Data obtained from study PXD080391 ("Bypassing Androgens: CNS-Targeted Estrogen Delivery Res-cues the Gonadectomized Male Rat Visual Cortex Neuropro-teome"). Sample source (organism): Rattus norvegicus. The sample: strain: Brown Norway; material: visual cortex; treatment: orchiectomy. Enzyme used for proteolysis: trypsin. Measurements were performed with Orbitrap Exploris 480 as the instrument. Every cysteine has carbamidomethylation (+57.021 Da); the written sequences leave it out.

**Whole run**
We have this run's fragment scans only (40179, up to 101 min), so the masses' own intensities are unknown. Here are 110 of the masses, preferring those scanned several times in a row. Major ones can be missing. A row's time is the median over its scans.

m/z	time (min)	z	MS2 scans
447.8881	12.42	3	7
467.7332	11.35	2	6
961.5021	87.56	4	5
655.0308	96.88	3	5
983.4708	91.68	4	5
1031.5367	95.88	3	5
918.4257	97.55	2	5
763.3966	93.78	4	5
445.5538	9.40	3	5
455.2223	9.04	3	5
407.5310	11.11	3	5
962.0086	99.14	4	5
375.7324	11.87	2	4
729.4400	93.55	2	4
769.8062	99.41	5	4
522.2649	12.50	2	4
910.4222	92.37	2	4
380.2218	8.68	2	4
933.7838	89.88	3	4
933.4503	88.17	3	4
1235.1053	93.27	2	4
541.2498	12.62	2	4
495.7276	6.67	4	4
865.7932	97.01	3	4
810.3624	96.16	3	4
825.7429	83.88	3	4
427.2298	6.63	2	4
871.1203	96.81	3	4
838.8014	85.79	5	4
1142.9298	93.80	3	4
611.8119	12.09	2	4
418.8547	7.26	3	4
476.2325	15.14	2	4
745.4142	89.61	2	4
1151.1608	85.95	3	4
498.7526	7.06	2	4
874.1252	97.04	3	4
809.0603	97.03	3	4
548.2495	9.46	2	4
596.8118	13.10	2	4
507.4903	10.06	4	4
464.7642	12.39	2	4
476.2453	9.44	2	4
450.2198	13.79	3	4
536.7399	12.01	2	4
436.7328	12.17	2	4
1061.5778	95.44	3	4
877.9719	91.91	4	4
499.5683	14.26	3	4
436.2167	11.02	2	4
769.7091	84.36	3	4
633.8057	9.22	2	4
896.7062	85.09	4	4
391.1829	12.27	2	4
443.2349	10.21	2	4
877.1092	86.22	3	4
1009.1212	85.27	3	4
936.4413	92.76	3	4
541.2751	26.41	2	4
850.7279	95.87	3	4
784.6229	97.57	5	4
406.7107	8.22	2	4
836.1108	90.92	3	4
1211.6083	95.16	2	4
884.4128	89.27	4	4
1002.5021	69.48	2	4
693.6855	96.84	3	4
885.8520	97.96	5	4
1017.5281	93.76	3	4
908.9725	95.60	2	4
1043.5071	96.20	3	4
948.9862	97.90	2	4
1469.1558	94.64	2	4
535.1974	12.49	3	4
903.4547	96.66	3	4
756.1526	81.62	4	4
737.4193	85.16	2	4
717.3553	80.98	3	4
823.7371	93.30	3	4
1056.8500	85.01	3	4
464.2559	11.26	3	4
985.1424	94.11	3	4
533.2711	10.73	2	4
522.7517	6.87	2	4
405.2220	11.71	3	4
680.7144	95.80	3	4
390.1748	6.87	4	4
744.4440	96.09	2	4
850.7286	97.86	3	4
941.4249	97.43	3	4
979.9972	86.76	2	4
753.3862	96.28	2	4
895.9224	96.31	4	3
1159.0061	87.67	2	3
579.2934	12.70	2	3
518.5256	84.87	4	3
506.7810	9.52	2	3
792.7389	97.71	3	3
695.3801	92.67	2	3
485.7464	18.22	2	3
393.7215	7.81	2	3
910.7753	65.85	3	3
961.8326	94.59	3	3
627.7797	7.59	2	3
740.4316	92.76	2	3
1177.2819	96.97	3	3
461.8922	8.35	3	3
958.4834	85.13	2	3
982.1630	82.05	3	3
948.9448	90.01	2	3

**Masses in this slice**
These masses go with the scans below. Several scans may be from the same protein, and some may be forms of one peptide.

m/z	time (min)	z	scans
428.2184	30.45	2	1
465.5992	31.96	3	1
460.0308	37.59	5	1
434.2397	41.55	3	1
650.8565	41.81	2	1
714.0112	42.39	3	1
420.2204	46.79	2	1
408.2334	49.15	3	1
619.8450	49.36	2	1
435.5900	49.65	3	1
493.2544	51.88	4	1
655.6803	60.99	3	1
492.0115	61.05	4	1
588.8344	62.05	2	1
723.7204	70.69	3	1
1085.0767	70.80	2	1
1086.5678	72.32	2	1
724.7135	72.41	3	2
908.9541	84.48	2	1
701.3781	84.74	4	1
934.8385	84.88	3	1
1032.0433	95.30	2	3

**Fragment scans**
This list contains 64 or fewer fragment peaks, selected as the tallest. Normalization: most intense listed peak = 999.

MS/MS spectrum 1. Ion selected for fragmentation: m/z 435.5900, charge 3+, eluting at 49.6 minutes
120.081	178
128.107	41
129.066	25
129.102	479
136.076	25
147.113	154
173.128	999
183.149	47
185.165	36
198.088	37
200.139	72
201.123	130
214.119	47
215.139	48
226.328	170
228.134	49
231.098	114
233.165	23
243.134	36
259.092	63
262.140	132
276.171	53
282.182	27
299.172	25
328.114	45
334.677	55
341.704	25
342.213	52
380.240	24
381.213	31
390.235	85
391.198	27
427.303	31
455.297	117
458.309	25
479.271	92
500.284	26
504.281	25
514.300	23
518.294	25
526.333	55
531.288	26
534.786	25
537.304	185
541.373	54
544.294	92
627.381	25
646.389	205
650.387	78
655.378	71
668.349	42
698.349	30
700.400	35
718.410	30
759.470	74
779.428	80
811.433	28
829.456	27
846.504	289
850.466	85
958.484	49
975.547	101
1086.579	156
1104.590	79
Call: KVNLAELFKDK
Confidence in the match: 0.99
Lower-ranked matches: -
Annotated peaks:
- 120.08: F immonium
- 129.10: y(1)-H2O
- 147.11: y(1)
- 262.14: y(2)
- 299.17: NLA internal
- 342.21: b(3)
- 381.21: y(6)-H2O(2+)
- 390.24: y(3)
- 391.20: FKD internal
- 427.30: a(4)
- 455.30: b(4)
- 504.28: LFKD internal
- 518.29: ELFK internal
- 526.33: b(5)
- 537.30: y(4)
- 627.38: a(6)
- 650.39: y(5)
- 655.38: b(6)
- 779.43: y(6)
- 850.47: y(7)
Looks chimeric with: SLEESITRLEK [z=3] - b(2) 201.12, y(5) 646.39, y(6) 759.47, y(7) 846.50, y(8) 975.55, y(9) 1104.59

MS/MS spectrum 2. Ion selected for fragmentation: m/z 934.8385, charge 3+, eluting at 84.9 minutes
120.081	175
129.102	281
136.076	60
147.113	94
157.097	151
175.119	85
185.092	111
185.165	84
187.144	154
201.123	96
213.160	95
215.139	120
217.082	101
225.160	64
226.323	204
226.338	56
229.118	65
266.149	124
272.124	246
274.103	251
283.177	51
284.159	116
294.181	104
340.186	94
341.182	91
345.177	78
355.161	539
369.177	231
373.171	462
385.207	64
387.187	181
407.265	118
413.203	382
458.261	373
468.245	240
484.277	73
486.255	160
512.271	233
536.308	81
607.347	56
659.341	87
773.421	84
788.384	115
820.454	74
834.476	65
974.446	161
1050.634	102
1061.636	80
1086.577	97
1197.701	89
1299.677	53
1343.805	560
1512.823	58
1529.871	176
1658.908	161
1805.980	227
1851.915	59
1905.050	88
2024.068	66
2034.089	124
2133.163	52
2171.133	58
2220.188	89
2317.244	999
Call: VGDTIPSVEVFEGEPGKKVNLAELFK
Confidence in the match: 0.99
Lower-ranked matches: -
Annotated peaks:
- 120.08: F immonium
- 129.10: a(2)
- 147.11: y(1)
- 157.10: b(2)
- 185.09: PS internal
- 187.14: TI-CO internal
- 201.12: VE-CO internal
- 215.14: TI internal
- 217.08: DT internal
- 229.12: VE internal
- 266.15: PSV-H2O internal
- 272.12: b(3)
- 274.10: GDT internal
- 283.18: PGK internal
- 284.16: PSV internal
- 294.18: y(2)
- 345.18: a(4)
- 355.16: b(4)-H2O
- 373.17: b(4)
- 387.19: GDTI internal
- 407.27: y(3)
- 413.20: PSVE internal
- 458.26: a(5)
- 468.25: b(5)-H2O
- 486.26: b(5)
- 512.27: PSVEV internal
- 536.31: y(4)
- 607.35: y(5)
- 659.34: PSVEVF internal
- 834.48: y(7)
- 1061.64: y(9)
- 1343.81: y(12)
- 1529.87: y(14)
- 1658.91: y(15)
- 1805.98: y(16)
- 1905.05: y(17)
- 2034.09: y(18)
- 2133.16: y(19)
- 2220.19: y(20)
- 2317.24: y(21)

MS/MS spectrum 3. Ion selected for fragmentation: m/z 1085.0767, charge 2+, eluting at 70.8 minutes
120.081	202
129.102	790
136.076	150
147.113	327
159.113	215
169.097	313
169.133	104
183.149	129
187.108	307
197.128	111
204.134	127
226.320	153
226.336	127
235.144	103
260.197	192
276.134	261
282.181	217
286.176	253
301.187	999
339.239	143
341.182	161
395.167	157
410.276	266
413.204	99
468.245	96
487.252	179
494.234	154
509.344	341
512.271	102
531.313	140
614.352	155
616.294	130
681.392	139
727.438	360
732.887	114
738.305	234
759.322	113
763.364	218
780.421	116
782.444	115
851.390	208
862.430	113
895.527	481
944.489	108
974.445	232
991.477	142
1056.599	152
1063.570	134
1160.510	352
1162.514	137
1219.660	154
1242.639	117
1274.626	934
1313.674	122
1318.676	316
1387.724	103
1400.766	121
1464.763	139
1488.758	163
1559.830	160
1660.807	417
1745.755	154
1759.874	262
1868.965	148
Call: APIKVGDTIPSVEVFEGEPGK
Confidence in the match: 0.99
Lower-ranked matches: -
Annotated peaks:
- 120.08: F immonium
- 129.10: y(1)-H2O
- 147.11: y(1)
- 169.10: b(2)
- 187.11: y(2)-NH3
- 204.13: y(2)
- 282.18: b(3)
- 301.19: y(3)
- 339.24: PIK internal
- 410.28: b(4)
- 413.20: y(4)-NH3
- 487.25: y(5)
- 509.34: b(5)
- 512.27: PSVEV internal
- 616.29: y(6)
- 681.39: b(7)
- 763.36: y(7)
- 782.44: b(8)
- 862.43: y(8)
- 895.53: b(9)
- 944.49: y(18)(2+)
- 974.45: y(9)-NH3
- 991.48: y(9)
- 1274.63: y(12)
- 1488.76: y(14)
- 1660.81: y(16)
- 1759.87: y(17)
- 1868.97: b(18)

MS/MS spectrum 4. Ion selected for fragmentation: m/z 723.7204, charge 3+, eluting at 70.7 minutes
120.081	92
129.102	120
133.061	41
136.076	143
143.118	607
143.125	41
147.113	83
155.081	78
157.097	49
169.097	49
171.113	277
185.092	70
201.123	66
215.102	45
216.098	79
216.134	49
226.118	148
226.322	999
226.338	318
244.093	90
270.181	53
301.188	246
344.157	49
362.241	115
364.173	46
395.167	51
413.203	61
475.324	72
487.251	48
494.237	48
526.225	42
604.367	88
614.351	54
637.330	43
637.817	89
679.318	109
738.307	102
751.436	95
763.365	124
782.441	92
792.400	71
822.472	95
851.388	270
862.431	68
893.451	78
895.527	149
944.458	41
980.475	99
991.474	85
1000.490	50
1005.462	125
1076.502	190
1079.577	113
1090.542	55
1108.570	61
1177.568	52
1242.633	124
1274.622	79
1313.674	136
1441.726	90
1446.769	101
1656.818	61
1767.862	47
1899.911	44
The same neutral mass as scan 3, at another charge and at about the same time. The peaks in common include that scan's b(9), y(1), y(3), y(5), y(7), y(8), y(9) and y(12).
Call: APIKVGDTIPSVEVFEGEPGK
Confidence in the match: 0.99
Lower-ranked matches: -
Annotated peaks:
- 120.08: F immonium
- 129.10: y(1)-H2O
- 147.11: y(1)
- 169.10: b(2)
- 301.19: y(3)
- 413.20: y(4)-NH3
- 487.25: y(5)
- 637.82: y(12)(2+)
- 763.37: y(7)
- 782.44: b(8)
- 862.43: y(8)
- 895.53: b(9)
- 991.47: y(9)
- 1090.54: y(10)
- 1177.57: y(11)
- 1274.62: y(12)

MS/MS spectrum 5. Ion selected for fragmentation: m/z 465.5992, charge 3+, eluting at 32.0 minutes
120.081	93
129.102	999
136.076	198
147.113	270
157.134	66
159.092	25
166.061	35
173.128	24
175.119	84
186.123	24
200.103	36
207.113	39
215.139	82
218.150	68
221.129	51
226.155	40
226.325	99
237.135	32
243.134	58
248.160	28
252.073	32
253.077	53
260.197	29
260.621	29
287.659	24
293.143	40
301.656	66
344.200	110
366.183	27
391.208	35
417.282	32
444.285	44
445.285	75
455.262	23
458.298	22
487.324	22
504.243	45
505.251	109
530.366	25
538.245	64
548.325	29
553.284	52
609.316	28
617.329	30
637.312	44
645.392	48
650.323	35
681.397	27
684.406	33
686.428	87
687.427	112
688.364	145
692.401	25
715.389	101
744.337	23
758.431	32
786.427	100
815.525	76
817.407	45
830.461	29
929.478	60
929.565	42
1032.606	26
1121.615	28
Call: RFSM[+15.9949]VIDKGVVK
Confidence in the match: 0.90
Lower-ranked matches: -
Annotated peaks:
- 120.08: F immonium
- 129.10: y(1)-H2O
- 147.11: y(1)
- 173.13: y(3)(2+)
- 260.62: b(4)-H2O(2+)
- 391.21: b(3)
- 530.37: y(5)
- 538.25: b(4)
- 609.32: a(5)
- 637.31: b(5)
- 645.39: y(6)
Looks chimeric with: LEALAEER [z=2] - y(1) 175.12, b(2) 243.13, y(4) 504.24, y(5) 617.33, y(6) 688.36, y(7) 817.41

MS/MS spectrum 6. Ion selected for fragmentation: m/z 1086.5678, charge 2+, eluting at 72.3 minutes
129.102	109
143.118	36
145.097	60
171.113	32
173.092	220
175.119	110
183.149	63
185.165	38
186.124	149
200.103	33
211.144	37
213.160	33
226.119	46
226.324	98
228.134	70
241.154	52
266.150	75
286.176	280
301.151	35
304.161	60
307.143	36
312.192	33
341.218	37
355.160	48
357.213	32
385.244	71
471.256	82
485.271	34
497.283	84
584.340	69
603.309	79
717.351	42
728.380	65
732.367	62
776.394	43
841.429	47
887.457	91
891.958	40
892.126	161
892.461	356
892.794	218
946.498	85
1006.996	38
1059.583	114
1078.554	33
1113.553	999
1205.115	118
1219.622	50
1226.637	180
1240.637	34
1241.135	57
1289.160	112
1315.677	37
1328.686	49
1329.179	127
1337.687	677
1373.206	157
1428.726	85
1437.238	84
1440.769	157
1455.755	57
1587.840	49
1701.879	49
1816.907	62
Call: AVGKDNFTLIPEGINGIEER
Confidence in the match: 0.99
Lower-ranked matches: -
Annotated peaks:
- 143.12: a(2)
- 171.11: b(2)
- 175.12: y(1)
- 228.13: b(3)
- 301.15: GKD internal
- 304.16: y(2)
- 471.26: b(5)
- 603.31: y(5)
- 717.35: y(6)
- 732.37: b(7)
- 887.46: y(8)
- 946.50: b(9)
- 1059.58: b(10)
- 1113.55: y(10)
- 1226.64: y(11)
- 1440.77: y(13)
- 1587.84: y(14)
- 1701.88: y(15)
- 1816.91: y(16)
Looks chimeric with: TALVQAPPAPVTVTETPEPAMPSGVYRPPGAR [z=3] - b(2) 173.09, b(3) 286.18, b(4) 385.24, y(5) 497.28, b(6) 584.34, y(14) 1455.76

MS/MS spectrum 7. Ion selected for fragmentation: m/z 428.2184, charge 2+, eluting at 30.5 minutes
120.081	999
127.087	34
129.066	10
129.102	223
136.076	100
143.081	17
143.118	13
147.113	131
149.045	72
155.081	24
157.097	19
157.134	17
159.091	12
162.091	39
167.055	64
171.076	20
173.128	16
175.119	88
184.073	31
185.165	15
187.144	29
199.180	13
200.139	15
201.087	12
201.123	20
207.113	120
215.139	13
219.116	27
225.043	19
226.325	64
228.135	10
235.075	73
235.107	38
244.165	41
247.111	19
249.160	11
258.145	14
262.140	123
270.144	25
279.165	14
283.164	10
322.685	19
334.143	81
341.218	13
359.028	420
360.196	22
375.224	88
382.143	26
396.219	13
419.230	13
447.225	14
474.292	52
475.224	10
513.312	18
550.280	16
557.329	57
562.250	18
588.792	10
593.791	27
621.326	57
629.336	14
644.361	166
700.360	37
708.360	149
Call: FSM[+15.9949]VIDK
Confidence in the match: 0.99
Lower-ranked matches: -
Annotated peaks:
- 120.08: F immonium
- 129.10: y(1)-H2O
- 147.11: y(1)
- 207.11: a(2)
- 219.12: M[+15.9949]V-CO internal
- 235.08: SM[+15.9949] internal
- 235.11: b(2)
- 247.11: M[+15.9949]V internal
- 262.14: y(2)
- 334.14: SM[+15.9949]V internal
- 360.20: M[+15.9949]VI internal
- 375.22: y(3)
- 382.14: b(3)
- 396.22: p-CH4SO(2+)
- 447.23: SM[+15.9949]VI internal
- 474.29: y(4)
- 475.22: M[+15.9949]VID internal
- 557.33: y(5)-CH4SO
- 621.33: y(5)
- 644.36: y(6)-CH4SO
- 708.36: y(6)

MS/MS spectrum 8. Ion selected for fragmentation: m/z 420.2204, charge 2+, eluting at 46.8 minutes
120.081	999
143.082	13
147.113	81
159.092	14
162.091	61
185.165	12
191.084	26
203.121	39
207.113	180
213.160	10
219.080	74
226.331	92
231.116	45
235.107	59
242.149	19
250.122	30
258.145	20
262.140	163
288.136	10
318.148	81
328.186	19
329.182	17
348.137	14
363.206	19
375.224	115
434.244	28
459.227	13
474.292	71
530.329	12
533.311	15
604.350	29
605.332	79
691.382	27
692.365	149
Relative to scan 7, the neutral mass is about 16.00 Da lighter. The peaks in common include scan 7's b(2), y(1), y(2), y(3) and y(4). Shifted by that mass: scan 7's y(5) to 605.33, y(6) to 692.37.
Call: FSMVIDK
Confidence in the match: 0.99
Lower-ranked matches: -
Annotated peaks:
- 120.08: F immonium
- 147.11: y(1)
- 185.17: VI-CO internal
- 191.08: SM-CO internal
- 203.12: MV-CO internal
- 207.11: a(2)
- 213.16: VI internal
- 219.08: SM internal
- 231.12: MV internal
- 235.11: b(2)
- 262.14: y(2)
- 318.15: SMV internal
- 328.19: VID internal
- 348.14: b(3)-H2O
- 375.22: y(3)
- 459.23: MVID internal
- 474.29: y(4)
- 605.33: y(5)
- 692.37: y(6)

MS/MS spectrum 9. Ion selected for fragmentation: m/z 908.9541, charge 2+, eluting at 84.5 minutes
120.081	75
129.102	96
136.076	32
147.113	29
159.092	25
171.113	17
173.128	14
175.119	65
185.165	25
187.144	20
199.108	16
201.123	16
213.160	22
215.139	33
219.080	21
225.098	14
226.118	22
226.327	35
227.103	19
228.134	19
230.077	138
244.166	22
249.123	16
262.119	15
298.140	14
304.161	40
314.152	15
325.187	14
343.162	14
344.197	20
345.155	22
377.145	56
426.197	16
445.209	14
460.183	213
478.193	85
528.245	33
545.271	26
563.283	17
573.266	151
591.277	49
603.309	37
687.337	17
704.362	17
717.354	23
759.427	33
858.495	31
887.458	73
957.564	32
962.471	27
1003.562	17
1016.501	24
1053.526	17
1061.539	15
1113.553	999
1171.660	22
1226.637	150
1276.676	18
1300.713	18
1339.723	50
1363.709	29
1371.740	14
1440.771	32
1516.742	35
Relative to scan 6, the neutral mass is about 355.23 Da lighter. Recurring here: that scan's y(1), y(2), y(5), y(6), y(8), y(10), y(11) and y(13). Shifted by that mass: scan 6's b(7) to 377.15 (b(3) here), b(9) to 591.28 (b(5) here), b(10) to 704.36 (b(6) here).
Call: DNFTLIPEGINGIEER
Confidence in the match: 0.99
Lower-ranked matches: -
Annotated peaks:
- 120.08: F immonium
- 171.11: GI internal
- 175.12: y(1)
- 187.14: TL-CO internal
- 199.11: PE-CO internal
- 215.14: TL internal
- 227.10: PE internal
- 228.13: IN internal
- 230.08: b(2)
- 249.12: FT internal
- 262.12: NF internal
- 304.16: y(2)
- 377.15: b(3)
- 460.18: b(4)-H2O
- 478.19: b(4)
- 563.28: a(5)
- 573.27: b(5)-H2O
- 591.28: b(5)
- 603.31: y(5)
- 687.34: b(6)-NH3
- 704.36: b(6)
- 717.35: y(6)
- 887.46: y(8)
- 1016.50: y(9)
- 1113.55: y(10)
- 1226.64: y(11)
- 1339.72: y(12)
- 1440.77: y(13)
Looks chimeric with: MSINAEDVVVGDLVEVK [z=2] - y(1) 147.11, b(2) 219.08, y(7) 759.43, y(8) 858.50, y(9) 957.56, y(11) 1171.66, y(13) 1371.74

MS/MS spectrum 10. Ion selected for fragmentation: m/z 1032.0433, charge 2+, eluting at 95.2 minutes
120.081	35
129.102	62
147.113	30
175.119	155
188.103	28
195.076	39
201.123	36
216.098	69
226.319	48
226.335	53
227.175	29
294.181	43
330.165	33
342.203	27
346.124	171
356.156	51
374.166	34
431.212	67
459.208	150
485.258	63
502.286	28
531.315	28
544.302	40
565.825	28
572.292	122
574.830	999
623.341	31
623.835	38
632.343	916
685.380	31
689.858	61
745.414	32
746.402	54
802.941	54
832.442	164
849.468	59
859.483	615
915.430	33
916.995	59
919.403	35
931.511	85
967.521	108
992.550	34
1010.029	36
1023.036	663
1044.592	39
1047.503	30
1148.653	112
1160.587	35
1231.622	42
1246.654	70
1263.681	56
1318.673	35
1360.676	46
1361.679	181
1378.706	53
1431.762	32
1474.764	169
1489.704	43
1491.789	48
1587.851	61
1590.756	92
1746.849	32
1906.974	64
Call: ETDLLLDDSLVSLFGNRR
Confidence in the match: 0.99
Lower-ranked matches: -
Annotated peaks:
- 120.08: F immonium
- 175.12: y(1)
- 201.12: SL internal
- 227.18: LL internal
- 330.17: TDL internal
- 342.20: DLL internal
- 346.12: b(3)
- 431.21: a(4)
- 459.21: b(4)
- 485.26: y(4)-NH3
- 502.29: y(4)
- 531.32: y(9)(2+)
- 565.83: y(10)-H2O(2+)
- 572.29: b(5)
- 574.83: y(10)(2+)
- 623.34: y(11)-H2O(2+)
- 623.84: y(11)-NH3(2+)
- 632.34: y(11)(2+)
- 685.38: b(6)
- 689.86: y(12)(2+)
- 745.41: y(6)-NH3
- 746.40: y(13)(2+)
- 802.94: y(14)(2+)
- 832.44: y(7)-NH3
- 849.47: y(7)
- 859.48: y(15)(2+)
- 915.43: b(8)
- 917.00: y(16)(2+)
- 931.51: y(8)-NH3
- 967.52: y(17)(2+)
- 1023.04: p-H2O(2+)
- 1044.59: y(9)-NH3
- 1148.65: y(10)
- 1246.65: y(11)-NH3
- 1263.68: y(11)
- 1361.68: y(12)-NH3
- 1378.71: y(12)
- 1474.76: y(13)-NH3
- 1491.79: y(13)
- 1587.85: y(14)-NH3
Looks chimeric with: NTTGVTEEALKEFSMMFK [z=2] - y(1) 147.11, b(2) 216.10, y(2) 294.18, b(4) 374.17, y(7) 919.40, y(8) 1047.50, y(9) 1160.59, y(10) 1231.62, y(12) 1489.70, y(13) 1590.76, y(15) 1746.85

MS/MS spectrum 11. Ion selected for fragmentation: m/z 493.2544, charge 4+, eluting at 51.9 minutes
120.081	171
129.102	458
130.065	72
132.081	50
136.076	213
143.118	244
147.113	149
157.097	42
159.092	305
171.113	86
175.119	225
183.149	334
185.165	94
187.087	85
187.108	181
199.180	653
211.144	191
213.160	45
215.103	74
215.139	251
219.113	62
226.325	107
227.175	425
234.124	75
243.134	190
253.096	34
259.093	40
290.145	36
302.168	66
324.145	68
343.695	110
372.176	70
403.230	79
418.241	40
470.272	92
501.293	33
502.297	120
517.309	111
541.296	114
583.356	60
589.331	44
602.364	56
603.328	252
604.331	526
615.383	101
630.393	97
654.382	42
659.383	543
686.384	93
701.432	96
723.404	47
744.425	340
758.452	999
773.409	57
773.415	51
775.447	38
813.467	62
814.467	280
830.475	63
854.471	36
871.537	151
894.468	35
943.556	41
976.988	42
Call: WHESTKEELEALVRDK
Confidence in the match: 0.90
Lower-ranked matches: -
Annotated peaks:
- 129.10: y(1)-H2O
- 147.11: y(1)
- 159.09: W immonium
- 324.15: b(2)
- 418.24: y(3)
- 517.31: y(4)
- 630.39: y(5)
- 701.43: y(6)
- 830.48: y(7)
- 943.56: y(8)

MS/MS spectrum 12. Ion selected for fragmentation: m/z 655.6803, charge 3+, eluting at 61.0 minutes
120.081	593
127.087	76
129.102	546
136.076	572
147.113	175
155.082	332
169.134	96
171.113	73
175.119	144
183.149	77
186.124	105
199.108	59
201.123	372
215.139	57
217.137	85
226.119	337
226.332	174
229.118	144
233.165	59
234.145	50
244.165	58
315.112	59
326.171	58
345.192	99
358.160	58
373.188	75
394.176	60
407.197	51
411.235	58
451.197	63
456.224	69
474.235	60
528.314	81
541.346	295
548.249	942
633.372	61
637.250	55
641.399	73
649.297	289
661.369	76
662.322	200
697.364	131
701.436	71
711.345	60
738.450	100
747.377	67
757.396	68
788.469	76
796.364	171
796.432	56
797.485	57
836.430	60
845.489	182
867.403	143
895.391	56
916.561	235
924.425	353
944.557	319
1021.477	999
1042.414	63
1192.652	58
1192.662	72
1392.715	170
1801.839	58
Call: DKKGVLFGVPGAFTPGCSK
Confidence in the match: 0.99
Lower-ranked matches: -
Annotated peaks:
- 120.08: F immonium
- 127.09: PG-CO internal
- 129.10: y(1)-H2O
- 147.11: y(1)
- 155.08: PG internal
- 171.11: TP-CO internal
- 186.12: KG internal
- 199.11: TP internal
- 226.12: b(2)-H2O
- 234.15: y(2)
- 315.11: PGC internal
- 373.19: PGAF internal
- 394.18: y(3)
- 411.24: b(4)-H2O
- 451.20: y(4)
- 474.24: PGAFT internal
- 528.31: b(5)
- 548.25: y(5)
- 641.40: b(6)
- 649.30: y(6)
- 788.47: b(7)
- 796.36: y(7)
- 845.49: b(8)
- 867.40: y(8)
- 916.56: a(9)
- 924.43: y(9)
- 944.56: b(9)
- 1021.48: y(10)

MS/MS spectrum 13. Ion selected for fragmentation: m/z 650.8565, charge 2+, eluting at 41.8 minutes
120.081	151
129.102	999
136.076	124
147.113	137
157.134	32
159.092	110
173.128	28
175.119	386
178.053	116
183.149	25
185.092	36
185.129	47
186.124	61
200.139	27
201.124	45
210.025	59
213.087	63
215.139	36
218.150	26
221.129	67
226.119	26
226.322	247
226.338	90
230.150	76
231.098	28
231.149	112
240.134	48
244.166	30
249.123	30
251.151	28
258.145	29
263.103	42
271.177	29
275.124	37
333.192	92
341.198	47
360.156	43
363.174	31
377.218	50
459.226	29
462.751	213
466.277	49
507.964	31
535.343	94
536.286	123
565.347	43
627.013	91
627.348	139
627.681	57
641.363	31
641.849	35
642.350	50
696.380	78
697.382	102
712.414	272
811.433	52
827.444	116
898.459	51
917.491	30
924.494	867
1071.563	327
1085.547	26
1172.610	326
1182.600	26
Call: KTFPDFVYKR
Confidence in the match: 0.99
Lower-ranked matches: -
Annotated peaks:
- 120.08: F immonium
- 136.08: Y immonium
- 175.12: y(1)
- 185.09: PD-CO internal
- 213.09: PD internal
- 221.13: TF-CO internal
- 230.15: b(2)
- 249.12: TF internal
- 263.10: DF internal
- 360.16: FPD internal
- 377.22: b(3)
- 459.23: PDFV internal
- 462.75: y(7)(2+)
- 466.28: y(3)
- 536.29: y(8)(2+)
- 565.35: y(4)
- 641.85: p-H2O(2+)
- 642.35: p-H2O(2+) M+1
- 712.41: y(5)
- 827.44: y(6)
- 924.49: y(7)
- 1071.56: y(8)
- 1172.61: y(9)

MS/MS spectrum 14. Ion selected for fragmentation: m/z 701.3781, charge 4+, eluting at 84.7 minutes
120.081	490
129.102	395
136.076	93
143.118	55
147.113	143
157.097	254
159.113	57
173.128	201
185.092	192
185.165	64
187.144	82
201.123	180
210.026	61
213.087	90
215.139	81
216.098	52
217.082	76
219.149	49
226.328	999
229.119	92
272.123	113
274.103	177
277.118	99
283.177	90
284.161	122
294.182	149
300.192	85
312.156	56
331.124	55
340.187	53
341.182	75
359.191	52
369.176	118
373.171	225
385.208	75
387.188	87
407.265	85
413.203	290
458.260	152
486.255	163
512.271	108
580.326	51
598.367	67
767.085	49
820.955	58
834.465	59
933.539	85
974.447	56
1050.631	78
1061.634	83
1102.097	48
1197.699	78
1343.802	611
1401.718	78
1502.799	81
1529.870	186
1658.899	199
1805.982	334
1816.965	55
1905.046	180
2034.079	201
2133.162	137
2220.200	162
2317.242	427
The same neutral mass as scan 2, in a different charge state and at about the same time. The peaks in common include that scan's y(14), y(15), y(16), y(17), y(18), y(19), y(20) and y(21).
Call: VGDTIPSVEVFEGEPGKKVNLAELFK
Confidence in the match: 0.99
Lower-ranked matches: -
Annotated peaks:
- 120.08: F immonium
- 129.10: a(2)
- 147.11: y(1)
- 157.10: b(2)
- 185.09: PS internal
- 187.14: TI-CO internal
- 215.14: TI internal
- 217.08: DT internal
- 229.12: VE internal
- 272.12: b(3)
- 274.10: GDT internal
- 277.12: FE internal
- 283.18: PGK internal
- 284.16: PSV internal
- 294.18: y(2)
- 373.17: b(4)
- 387.19: GDTI internal
- 407.27: y(3)
- 413.20: PSVE internal
- 458.26: a(5)
- 486.26: b(5)
- 512.27: PSVEV internal
- 820.96: y(15)-H2O(2+)
- 834.47: y(7)
- 933.54: y(8)
- 1061.63: y(9)
- 1343.80: y(12)
- 1529.87: y(14)
- 1658.90: y(15)
- 1805.98: y(16)
- 1905.05: y(17)
- 2034.08: y(18)
- 2133.16: y(19)
- 2220.20: y(20)
- 2317.24: y(21)
Looks chimeric with: SLVFPDLSEASGVDDLFQSAKPRPTK [z=4] - b(2) 201.12, b(3) 300.19, y(5) 598.37, y(13) 1502.80, y(17) 1816.97

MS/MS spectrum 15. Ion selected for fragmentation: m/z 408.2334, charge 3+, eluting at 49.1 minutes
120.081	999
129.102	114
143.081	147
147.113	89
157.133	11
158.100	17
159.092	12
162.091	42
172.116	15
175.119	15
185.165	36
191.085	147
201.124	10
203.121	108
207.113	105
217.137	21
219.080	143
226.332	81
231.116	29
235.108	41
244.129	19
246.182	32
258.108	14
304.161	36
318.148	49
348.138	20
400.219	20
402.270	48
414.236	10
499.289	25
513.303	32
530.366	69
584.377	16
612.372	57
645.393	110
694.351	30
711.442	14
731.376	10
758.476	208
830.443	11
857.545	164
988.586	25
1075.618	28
Compared with scan 8, the neutral mass is about 383.25 Da heavier. The peaks in common include scan 8's b(2) and y(1). Moved by the same mass: scan 8's y(2) to 645.39 (y(6) here), y(3) to 758.48 (y(7) here), y(4) to 857.55 (y(8) here), y(5) to 988.59 (y(9) here), y(6) to 1075.62 (y(10) here).
Call: FSMVIDKGVVK
Confidence in the match: 0.99
Lower-ranked matches: -
Annotated peaks:
- 120.08: F immonium
- 129.10: y(1)-H2O
- 147.11: y(1)
- 191.09: SM-CO internal
- 203.12: MV-CO internal
- 207.11: a(2)
- 219.08: SM internal
- 231.12: MV internal
- 235.11: b(2)
- 244.13: DK internal
- 246.18: y(2)
- 318.15: SMV internal
- 348.14: b(3)-H2O
- 400.22: DKGV internal
- 402.27: y(4)
- 414.24: IDKG internal
- 530.37: y(5)
- 645.39: y(6)
- 758.48: y(7)
- 857.55: y(8)
- 988.59: y(9)
- 1075.62: y(10)

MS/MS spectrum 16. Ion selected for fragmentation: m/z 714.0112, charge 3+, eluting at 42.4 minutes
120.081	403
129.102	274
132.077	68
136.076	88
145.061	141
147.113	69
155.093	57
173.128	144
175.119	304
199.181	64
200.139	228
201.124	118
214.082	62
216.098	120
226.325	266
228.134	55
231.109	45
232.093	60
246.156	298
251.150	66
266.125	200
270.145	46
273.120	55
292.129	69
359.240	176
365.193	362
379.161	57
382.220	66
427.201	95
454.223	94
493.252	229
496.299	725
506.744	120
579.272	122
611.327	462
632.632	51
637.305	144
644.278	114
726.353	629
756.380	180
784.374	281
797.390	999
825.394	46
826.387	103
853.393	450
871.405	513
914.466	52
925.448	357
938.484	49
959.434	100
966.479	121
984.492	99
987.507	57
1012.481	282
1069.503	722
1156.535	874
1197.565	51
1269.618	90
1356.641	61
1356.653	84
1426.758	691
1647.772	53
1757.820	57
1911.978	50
Call: NLHQSGFSLSGSQADDHIAR
Confidence in the match: 0.99
Lower-ranked matches: -
Annotated peaks:
- 120.08: F immonium
- 145.06: SG internal
- 173.13: SL-CO internal
- 175.12: y(1)
- 200.14: a(2)
- 201.12: SL internal
- 214.08: SGS-H2O internal
- 216.10: QS internal
- 228.13: b(2)
- 232.09: SGS internal
- 246.16: y(2)
- 251.15: LH internal
- 266.13: HQ internal
- 273.12: QSG internal
- 292.13: SGF internal
- 359.24: y(3)
- 365.19: b(3)
- 379.16: SGFS internal
- 427.20: b(8)-H2O(2+)
- 454.22: y(8)-H2O(2+)
- 493.25: b(4)
- 496.30: y(4)
- 506.74: y(9)(2+)
- 611.33: y(5)
- 637.31: b(6)
- 726.35: y(6)
- 756.38: a(7)
- 784.37: b(7)
- 797.39: y(7)
- 853.39: b(8)-H2O
- 871.41: b(8)
- 925.45: y(8)
- 966.48: b(9)-H2O
- 984.49: b(9)
- 1012.48: y(9)
- 1069.50: y(10)
- 1156.54: y(11)
- 1197.57: b(12)-H2O
- 1269.62: y(12)
- 1356.65: y(13)
- 1647.77: y(16)
- 1757.82: y(17)-H2O

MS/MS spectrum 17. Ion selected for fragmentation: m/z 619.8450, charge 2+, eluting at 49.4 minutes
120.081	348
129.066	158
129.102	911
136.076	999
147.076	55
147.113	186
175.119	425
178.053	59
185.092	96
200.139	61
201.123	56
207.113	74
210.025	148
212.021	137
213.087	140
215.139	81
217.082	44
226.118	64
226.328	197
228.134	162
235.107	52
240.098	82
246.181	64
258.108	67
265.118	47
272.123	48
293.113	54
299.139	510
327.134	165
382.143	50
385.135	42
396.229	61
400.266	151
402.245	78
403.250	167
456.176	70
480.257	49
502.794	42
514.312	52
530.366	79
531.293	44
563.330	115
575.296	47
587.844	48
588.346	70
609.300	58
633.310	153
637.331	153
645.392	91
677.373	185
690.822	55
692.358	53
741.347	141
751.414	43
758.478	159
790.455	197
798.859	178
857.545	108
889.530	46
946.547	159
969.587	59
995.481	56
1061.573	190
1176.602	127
Against scan 15, this peptide measures about 16.00 Da heavier. The peaks in common include scan 15's b(2), y(1), y(2), y(5), y(6), y(7) and y(8).
Call: FSM[+15.9949]VIDKGVVK
Confidence in the match: 0.90
Lower-ranked matches: -
Annotated peaks:
- 120.08: F immonium
- 129.10: y(1)-H2O
- 147.11: y(1)
- 207.11: a(2)
- 235.11: b(2)
- 246.18: y(2)
- 382.14: b(3)
- 502.79: y(9)(2+)
- 530.37: y(5)
- 587.84: p-CH4SO(2+)
- 645.39: y(6)
- 758.48: y(7)
- 857.55: y(8)

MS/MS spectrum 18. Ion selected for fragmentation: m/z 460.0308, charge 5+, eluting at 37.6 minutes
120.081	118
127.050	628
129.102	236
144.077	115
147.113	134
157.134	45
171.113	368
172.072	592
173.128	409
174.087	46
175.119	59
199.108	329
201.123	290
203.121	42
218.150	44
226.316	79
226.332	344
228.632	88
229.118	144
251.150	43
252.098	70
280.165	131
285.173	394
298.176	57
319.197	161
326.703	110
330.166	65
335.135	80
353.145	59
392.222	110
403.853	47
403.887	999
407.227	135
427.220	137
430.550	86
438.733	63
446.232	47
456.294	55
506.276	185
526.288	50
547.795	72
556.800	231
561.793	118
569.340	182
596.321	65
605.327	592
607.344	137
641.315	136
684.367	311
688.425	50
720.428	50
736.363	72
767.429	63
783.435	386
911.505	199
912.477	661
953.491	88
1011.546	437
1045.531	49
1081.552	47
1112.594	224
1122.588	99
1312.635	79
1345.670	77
Compared with scan 16, this peptide measures about 156.11 Da heavier. The peaks in common include that scan's y(1). Shifted by that mass: scan 16's y(5) to 767.43 (y(6) here), y(7) to 953.49 (y(8) here), y(8) to 1081.55 (y(9) here), y(11) to 1312.64 (y(12) here).
Call: NLHQSGFSLSGSQADDHIARR
Confidence in the match: 0.90
Lower-ranked matches: -
Annotated peaks:
- 120.08: F immonium
- 175.12: y(1)
- 326.70: y(5)(2+)
- 767.43: y(6)
- 953.49: y(8)
- 1081.55: y(9)
- 1312.64: y(12)
Looks chimeric with: GNPTVEVDLHTAK [z=3] - y(1) 147.11, b(2) 172.07, y(2) 218.15, y(3) 319.20, y(5) 569.34, y(6) 684.37, y(7) 783.44, y(8) 912.48, y(9) 1011.55, y(10) 1112.59

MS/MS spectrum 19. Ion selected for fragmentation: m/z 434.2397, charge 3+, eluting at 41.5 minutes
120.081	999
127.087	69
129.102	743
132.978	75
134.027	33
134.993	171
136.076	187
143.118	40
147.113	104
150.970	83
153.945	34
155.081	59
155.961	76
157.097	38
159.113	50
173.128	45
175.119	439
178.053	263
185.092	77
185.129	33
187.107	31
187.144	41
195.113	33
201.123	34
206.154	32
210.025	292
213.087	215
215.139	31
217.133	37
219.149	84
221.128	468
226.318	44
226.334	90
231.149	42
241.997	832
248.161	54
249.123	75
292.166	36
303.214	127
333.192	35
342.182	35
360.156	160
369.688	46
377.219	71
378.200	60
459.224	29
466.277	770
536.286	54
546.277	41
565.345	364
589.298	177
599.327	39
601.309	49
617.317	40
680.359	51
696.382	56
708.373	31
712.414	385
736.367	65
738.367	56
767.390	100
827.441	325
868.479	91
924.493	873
Same neutral mass as scan 13, in a different charge state and at about the same time. Recurring here: that scan's b(3), y(1), y(3), y(4), y(5), y(6), y(7) and y(8)(2+).
Call: KTFPDFVYKR
Confidence in the match: 0.99
Lower-ranked matches: -
Annotated peaks:
- 120.08: F immonium
- 136.08: Y immonium
- 175.12: y(1)
- 185.09: PD-CO internal
- 213.09: PD internal
- 221.13: TF-CO internal
- 249.12: TF internal
- 292.17: YK internal
- 303.21: y(2)
- 360.16: FPD internal
- 377.22: b(3)
- 459.22: PDFV internal
- 466.28: y(3)
- 536.29: y(8)(2+)
- 565.35: y(4)
- 589.30: b(5)
- 708.37: a(6)
- 712.41: y(5)
- 736.37: b(6)
- 827.44: y(6)
- 924.49: y(7)

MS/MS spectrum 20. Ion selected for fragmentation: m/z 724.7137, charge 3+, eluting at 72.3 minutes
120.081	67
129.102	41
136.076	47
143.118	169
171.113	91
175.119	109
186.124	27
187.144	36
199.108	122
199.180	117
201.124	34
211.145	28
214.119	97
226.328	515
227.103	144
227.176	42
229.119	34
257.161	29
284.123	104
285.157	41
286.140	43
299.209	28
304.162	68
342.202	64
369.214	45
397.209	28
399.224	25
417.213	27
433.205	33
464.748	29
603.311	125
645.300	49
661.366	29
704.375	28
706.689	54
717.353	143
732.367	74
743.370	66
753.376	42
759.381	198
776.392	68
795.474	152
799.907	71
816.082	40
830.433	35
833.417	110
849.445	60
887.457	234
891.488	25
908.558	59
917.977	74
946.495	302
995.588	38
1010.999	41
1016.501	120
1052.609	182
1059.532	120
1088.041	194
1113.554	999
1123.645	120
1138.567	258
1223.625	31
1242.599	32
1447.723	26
The same neutral mass as scan 6, in a different charge state and at about the same time. Shared peaks include that scan's b(7), b(9), y(1), y(2), y(5), y(6), y(8) and y(10).
Call: AVGKDNFTLIPEGINGIEER
Confidence in the match: 0.99
Lower-ranked matches: -
Annotated peaks:
- 120.08: F immonium
- 143.12: a(2)
- 171.11: b(2)
- 175.12: y(1)
- 186.12: GK internal
- 199.11: PE-CO internal
- 199.18: LI-CO internal
- 211.15: IP internal
- 227.10: PE internal
- 227.18: LI internal
- 284.12: PEG internal
- 285.16: GIN internal
- 304.16: y(2)
- 397.21: IPEG internal
- 417.21: b(8)(2+)
- 433.21: y(3)
- 464.75: b(9)-H2O(2+)
- 603.31: y(5)
- 661.37: y(12)-H2O(2+)
- 704.38: a(7)
- 717.35: y(6)
- 732.37: b(7)
- 830.43: y(7)
- 833.42: b(8)
- 887.46: y(8)
- 946.50: b(9)
- 1016.50: y(9)
- 1113.55: y(10)

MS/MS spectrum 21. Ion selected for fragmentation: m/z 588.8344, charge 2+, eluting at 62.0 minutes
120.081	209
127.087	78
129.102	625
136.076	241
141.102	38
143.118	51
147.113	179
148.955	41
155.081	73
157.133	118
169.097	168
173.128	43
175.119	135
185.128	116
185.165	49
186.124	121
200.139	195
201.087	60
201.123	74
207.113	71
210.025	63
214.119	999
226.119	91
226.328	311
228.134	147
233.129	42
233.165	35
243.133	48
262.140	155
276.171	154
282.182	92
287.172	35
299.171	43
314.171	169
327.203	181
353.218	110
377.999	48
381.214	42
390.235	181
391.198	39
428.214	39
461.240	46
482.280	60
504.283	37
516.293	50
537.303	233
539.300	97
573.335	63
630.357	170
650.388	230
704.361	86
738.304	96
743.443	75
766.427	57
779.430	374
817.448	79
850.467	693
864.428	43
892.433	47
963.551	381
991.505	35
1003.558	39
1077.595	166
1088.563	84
Against scan 1, the neutral mass is about 128.09 Da lighter. Recurring here: that scan's y(1), y(2), y(3), y(4), y(5), y(6) and y(7). Moved by the same mass: that scan's b(3) to 214.12 (b(2) here), b(4) to 327.20 (b(3) here).
Call: VNLAELFKDK
Confidence in the match: 0.99
Lower-ranked matches: -
Annotated peaks:
- 120.08: F immonium
- 129.10: y(1)-H2O
- 147.11: y(1)
- 157.13: LA-CO internal
- 185.13: LA internal
- 186.12: a(2)
- 200.14: NL-CO internal
- 201.09: AE internal
- 214.12: b(2)
- 228.13: NL internal
- 243.13: EL internal
- 262.14: y(2)
- 276.17: FK internal
- 299.17: NLA internal
- 314.17: LAE internal
- 327.20: b(3)
- 381.21: b(4)-NH3
- 390.24: y(3)
- 391.20: FKD internal
- 428.21: NLAE internal
- 461.24: AELF internal
- 482.28: y(8)(2+)
- 504.28: LFKD internal
- 537.30: y(4)
- 539.30: y(9)(2+)
- 650.39: y(5)
- 779.43: y(6)
- 850.47: y(7)
- 963.55: y(8)
- 1077.60: y(9)

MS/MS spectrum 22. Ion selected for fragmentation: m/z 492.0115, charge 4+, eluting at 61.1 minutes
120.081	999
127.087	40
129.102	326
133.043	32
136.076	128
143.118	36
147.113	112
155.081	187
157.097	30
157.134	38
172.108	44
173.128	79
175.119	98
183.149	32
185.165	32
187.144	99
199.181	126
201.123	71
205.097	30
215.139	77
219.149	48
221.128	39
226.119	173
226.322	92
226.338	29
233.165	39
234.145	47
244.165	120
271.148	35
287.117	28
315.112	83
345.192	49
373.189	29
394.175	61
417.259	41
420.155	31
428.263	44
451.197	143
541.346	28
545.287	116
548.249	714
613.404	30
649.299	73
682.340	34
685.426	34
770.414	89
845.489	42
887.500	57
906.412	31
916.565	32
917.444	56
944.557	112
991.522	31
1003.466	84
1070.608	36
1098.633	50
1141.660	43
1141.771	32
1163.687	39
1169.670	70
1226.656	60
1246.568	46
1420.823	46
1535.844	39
The same neutral mass as scan 12, at another charge and at about the same time. Recurring here: scan 12's b(8), b(9), y(1), y(2), y(3), y(4), y(5) and y(6).
Call: DKKGVLFGVPGAFTPGCSK
Confidence in the match: 0.99
Lower-ranked matches: -
Annotated peaks:
- 120.08: F immonium
- 127.09: PG-CO internal
- 129.10: y(1)-H2O
- 133.04: C(cam) immonium
- 147.11: y(1)
- 155.08: PG internal
- 157.10: GV internal
- 205.10: FG internal
- 226.12: b(2)-H2O
- 234.15: y(2)
- 315.11: PGC internal
- 373.19: PGAF internal
- 394.18: y(3)
- 451.20: y(4)
- 548.25: y(5)
- 649.30: y(6)
- 845.49: b(8)
- 906.41: y(9)-H2O
- 916.57: a(9)
- 944.56: b(9)
- 1003.47: y(10)-H2O
- 1098.63: b(11)
- 1169.67: b(12)

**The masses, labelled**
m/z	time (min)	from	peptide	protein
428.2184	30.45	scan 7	FSM[+15.9949]VIDK	Prdx5
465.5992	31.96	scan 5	RFSM[+15.9949]VIDKGVVK	Prdx5
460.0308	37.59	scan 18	NLHQSGFSLSGSQADDHIARR	Dpysl4
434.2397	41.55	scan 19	KTFPDFVYKR	Dpysl4
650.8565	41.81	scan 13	KTFPDFVYKR	Dpysl4
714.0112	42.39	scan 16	NLHQSGFSLSGSQADDHIAR	Dpysl4
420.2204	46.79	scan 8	FSMVIDK	Prdx5
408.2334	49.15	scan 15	FSMVIDKGVVK	Prdx5
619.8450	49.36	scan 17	FSM[+15.9949]VIDKGVVK	Prdx5
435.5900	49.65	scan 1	KVNLAELFKDK	Prdx5
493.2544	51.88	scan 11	WHESTKEELEALVRDK	Dpysl4
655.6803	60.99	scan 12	DKKGVLFGVPGAFTPGCSK	Prdx5
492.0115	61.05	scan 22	DKKGVLFGVPGAFTPGCSK	Prdx5
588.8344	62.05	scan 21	VNLAELFKDK	Prdx5
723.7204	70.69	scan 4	APIKVGDTIPSVEVFEGEPGK	Prdx5
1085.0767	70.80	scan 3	APIKVGDTIPSVEVFEGEPGK	Prdx5
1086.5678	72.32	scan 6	AVGKDNFTLIPEGINGIEER	Dpysl4
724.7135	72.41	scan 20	AVGKDNFTLIPEGINGIEER	Dpysl4
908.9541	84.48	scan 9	DNFTLIPEGINGIEER	Dpysl4
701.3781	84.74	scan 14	VGDTIPSVEVFEGEPGKKVNLAELFK	Prdx5
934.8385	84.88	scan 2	VGDTIPSVEVFEGEPGKKVNLAELFK	Prdx5
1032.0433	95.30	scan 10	ETDLLLDDSLVSLFGNRR	Prdx5

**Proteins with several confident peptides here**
- Scans 1, 2, 3, 4, 5, 7, 8, 10, 12, 14, 15, 17, 21 and 22: 9 peptides of Peroxiredoxin-5, mitochondrial (Prdx5, Q9R063). These scans cover residues 53-101, 159-176 and 179-190 of its 213 residues.
- Scans 6, 9, 11, 13, 16, 18, 19 and 20: 6 peptides of Dihydropyrimidinase-related protein 4 (Dpysl4, Q62951). These scans cover residues 136-151, 334-353, 464-473 and 525-545 of its 564 residues.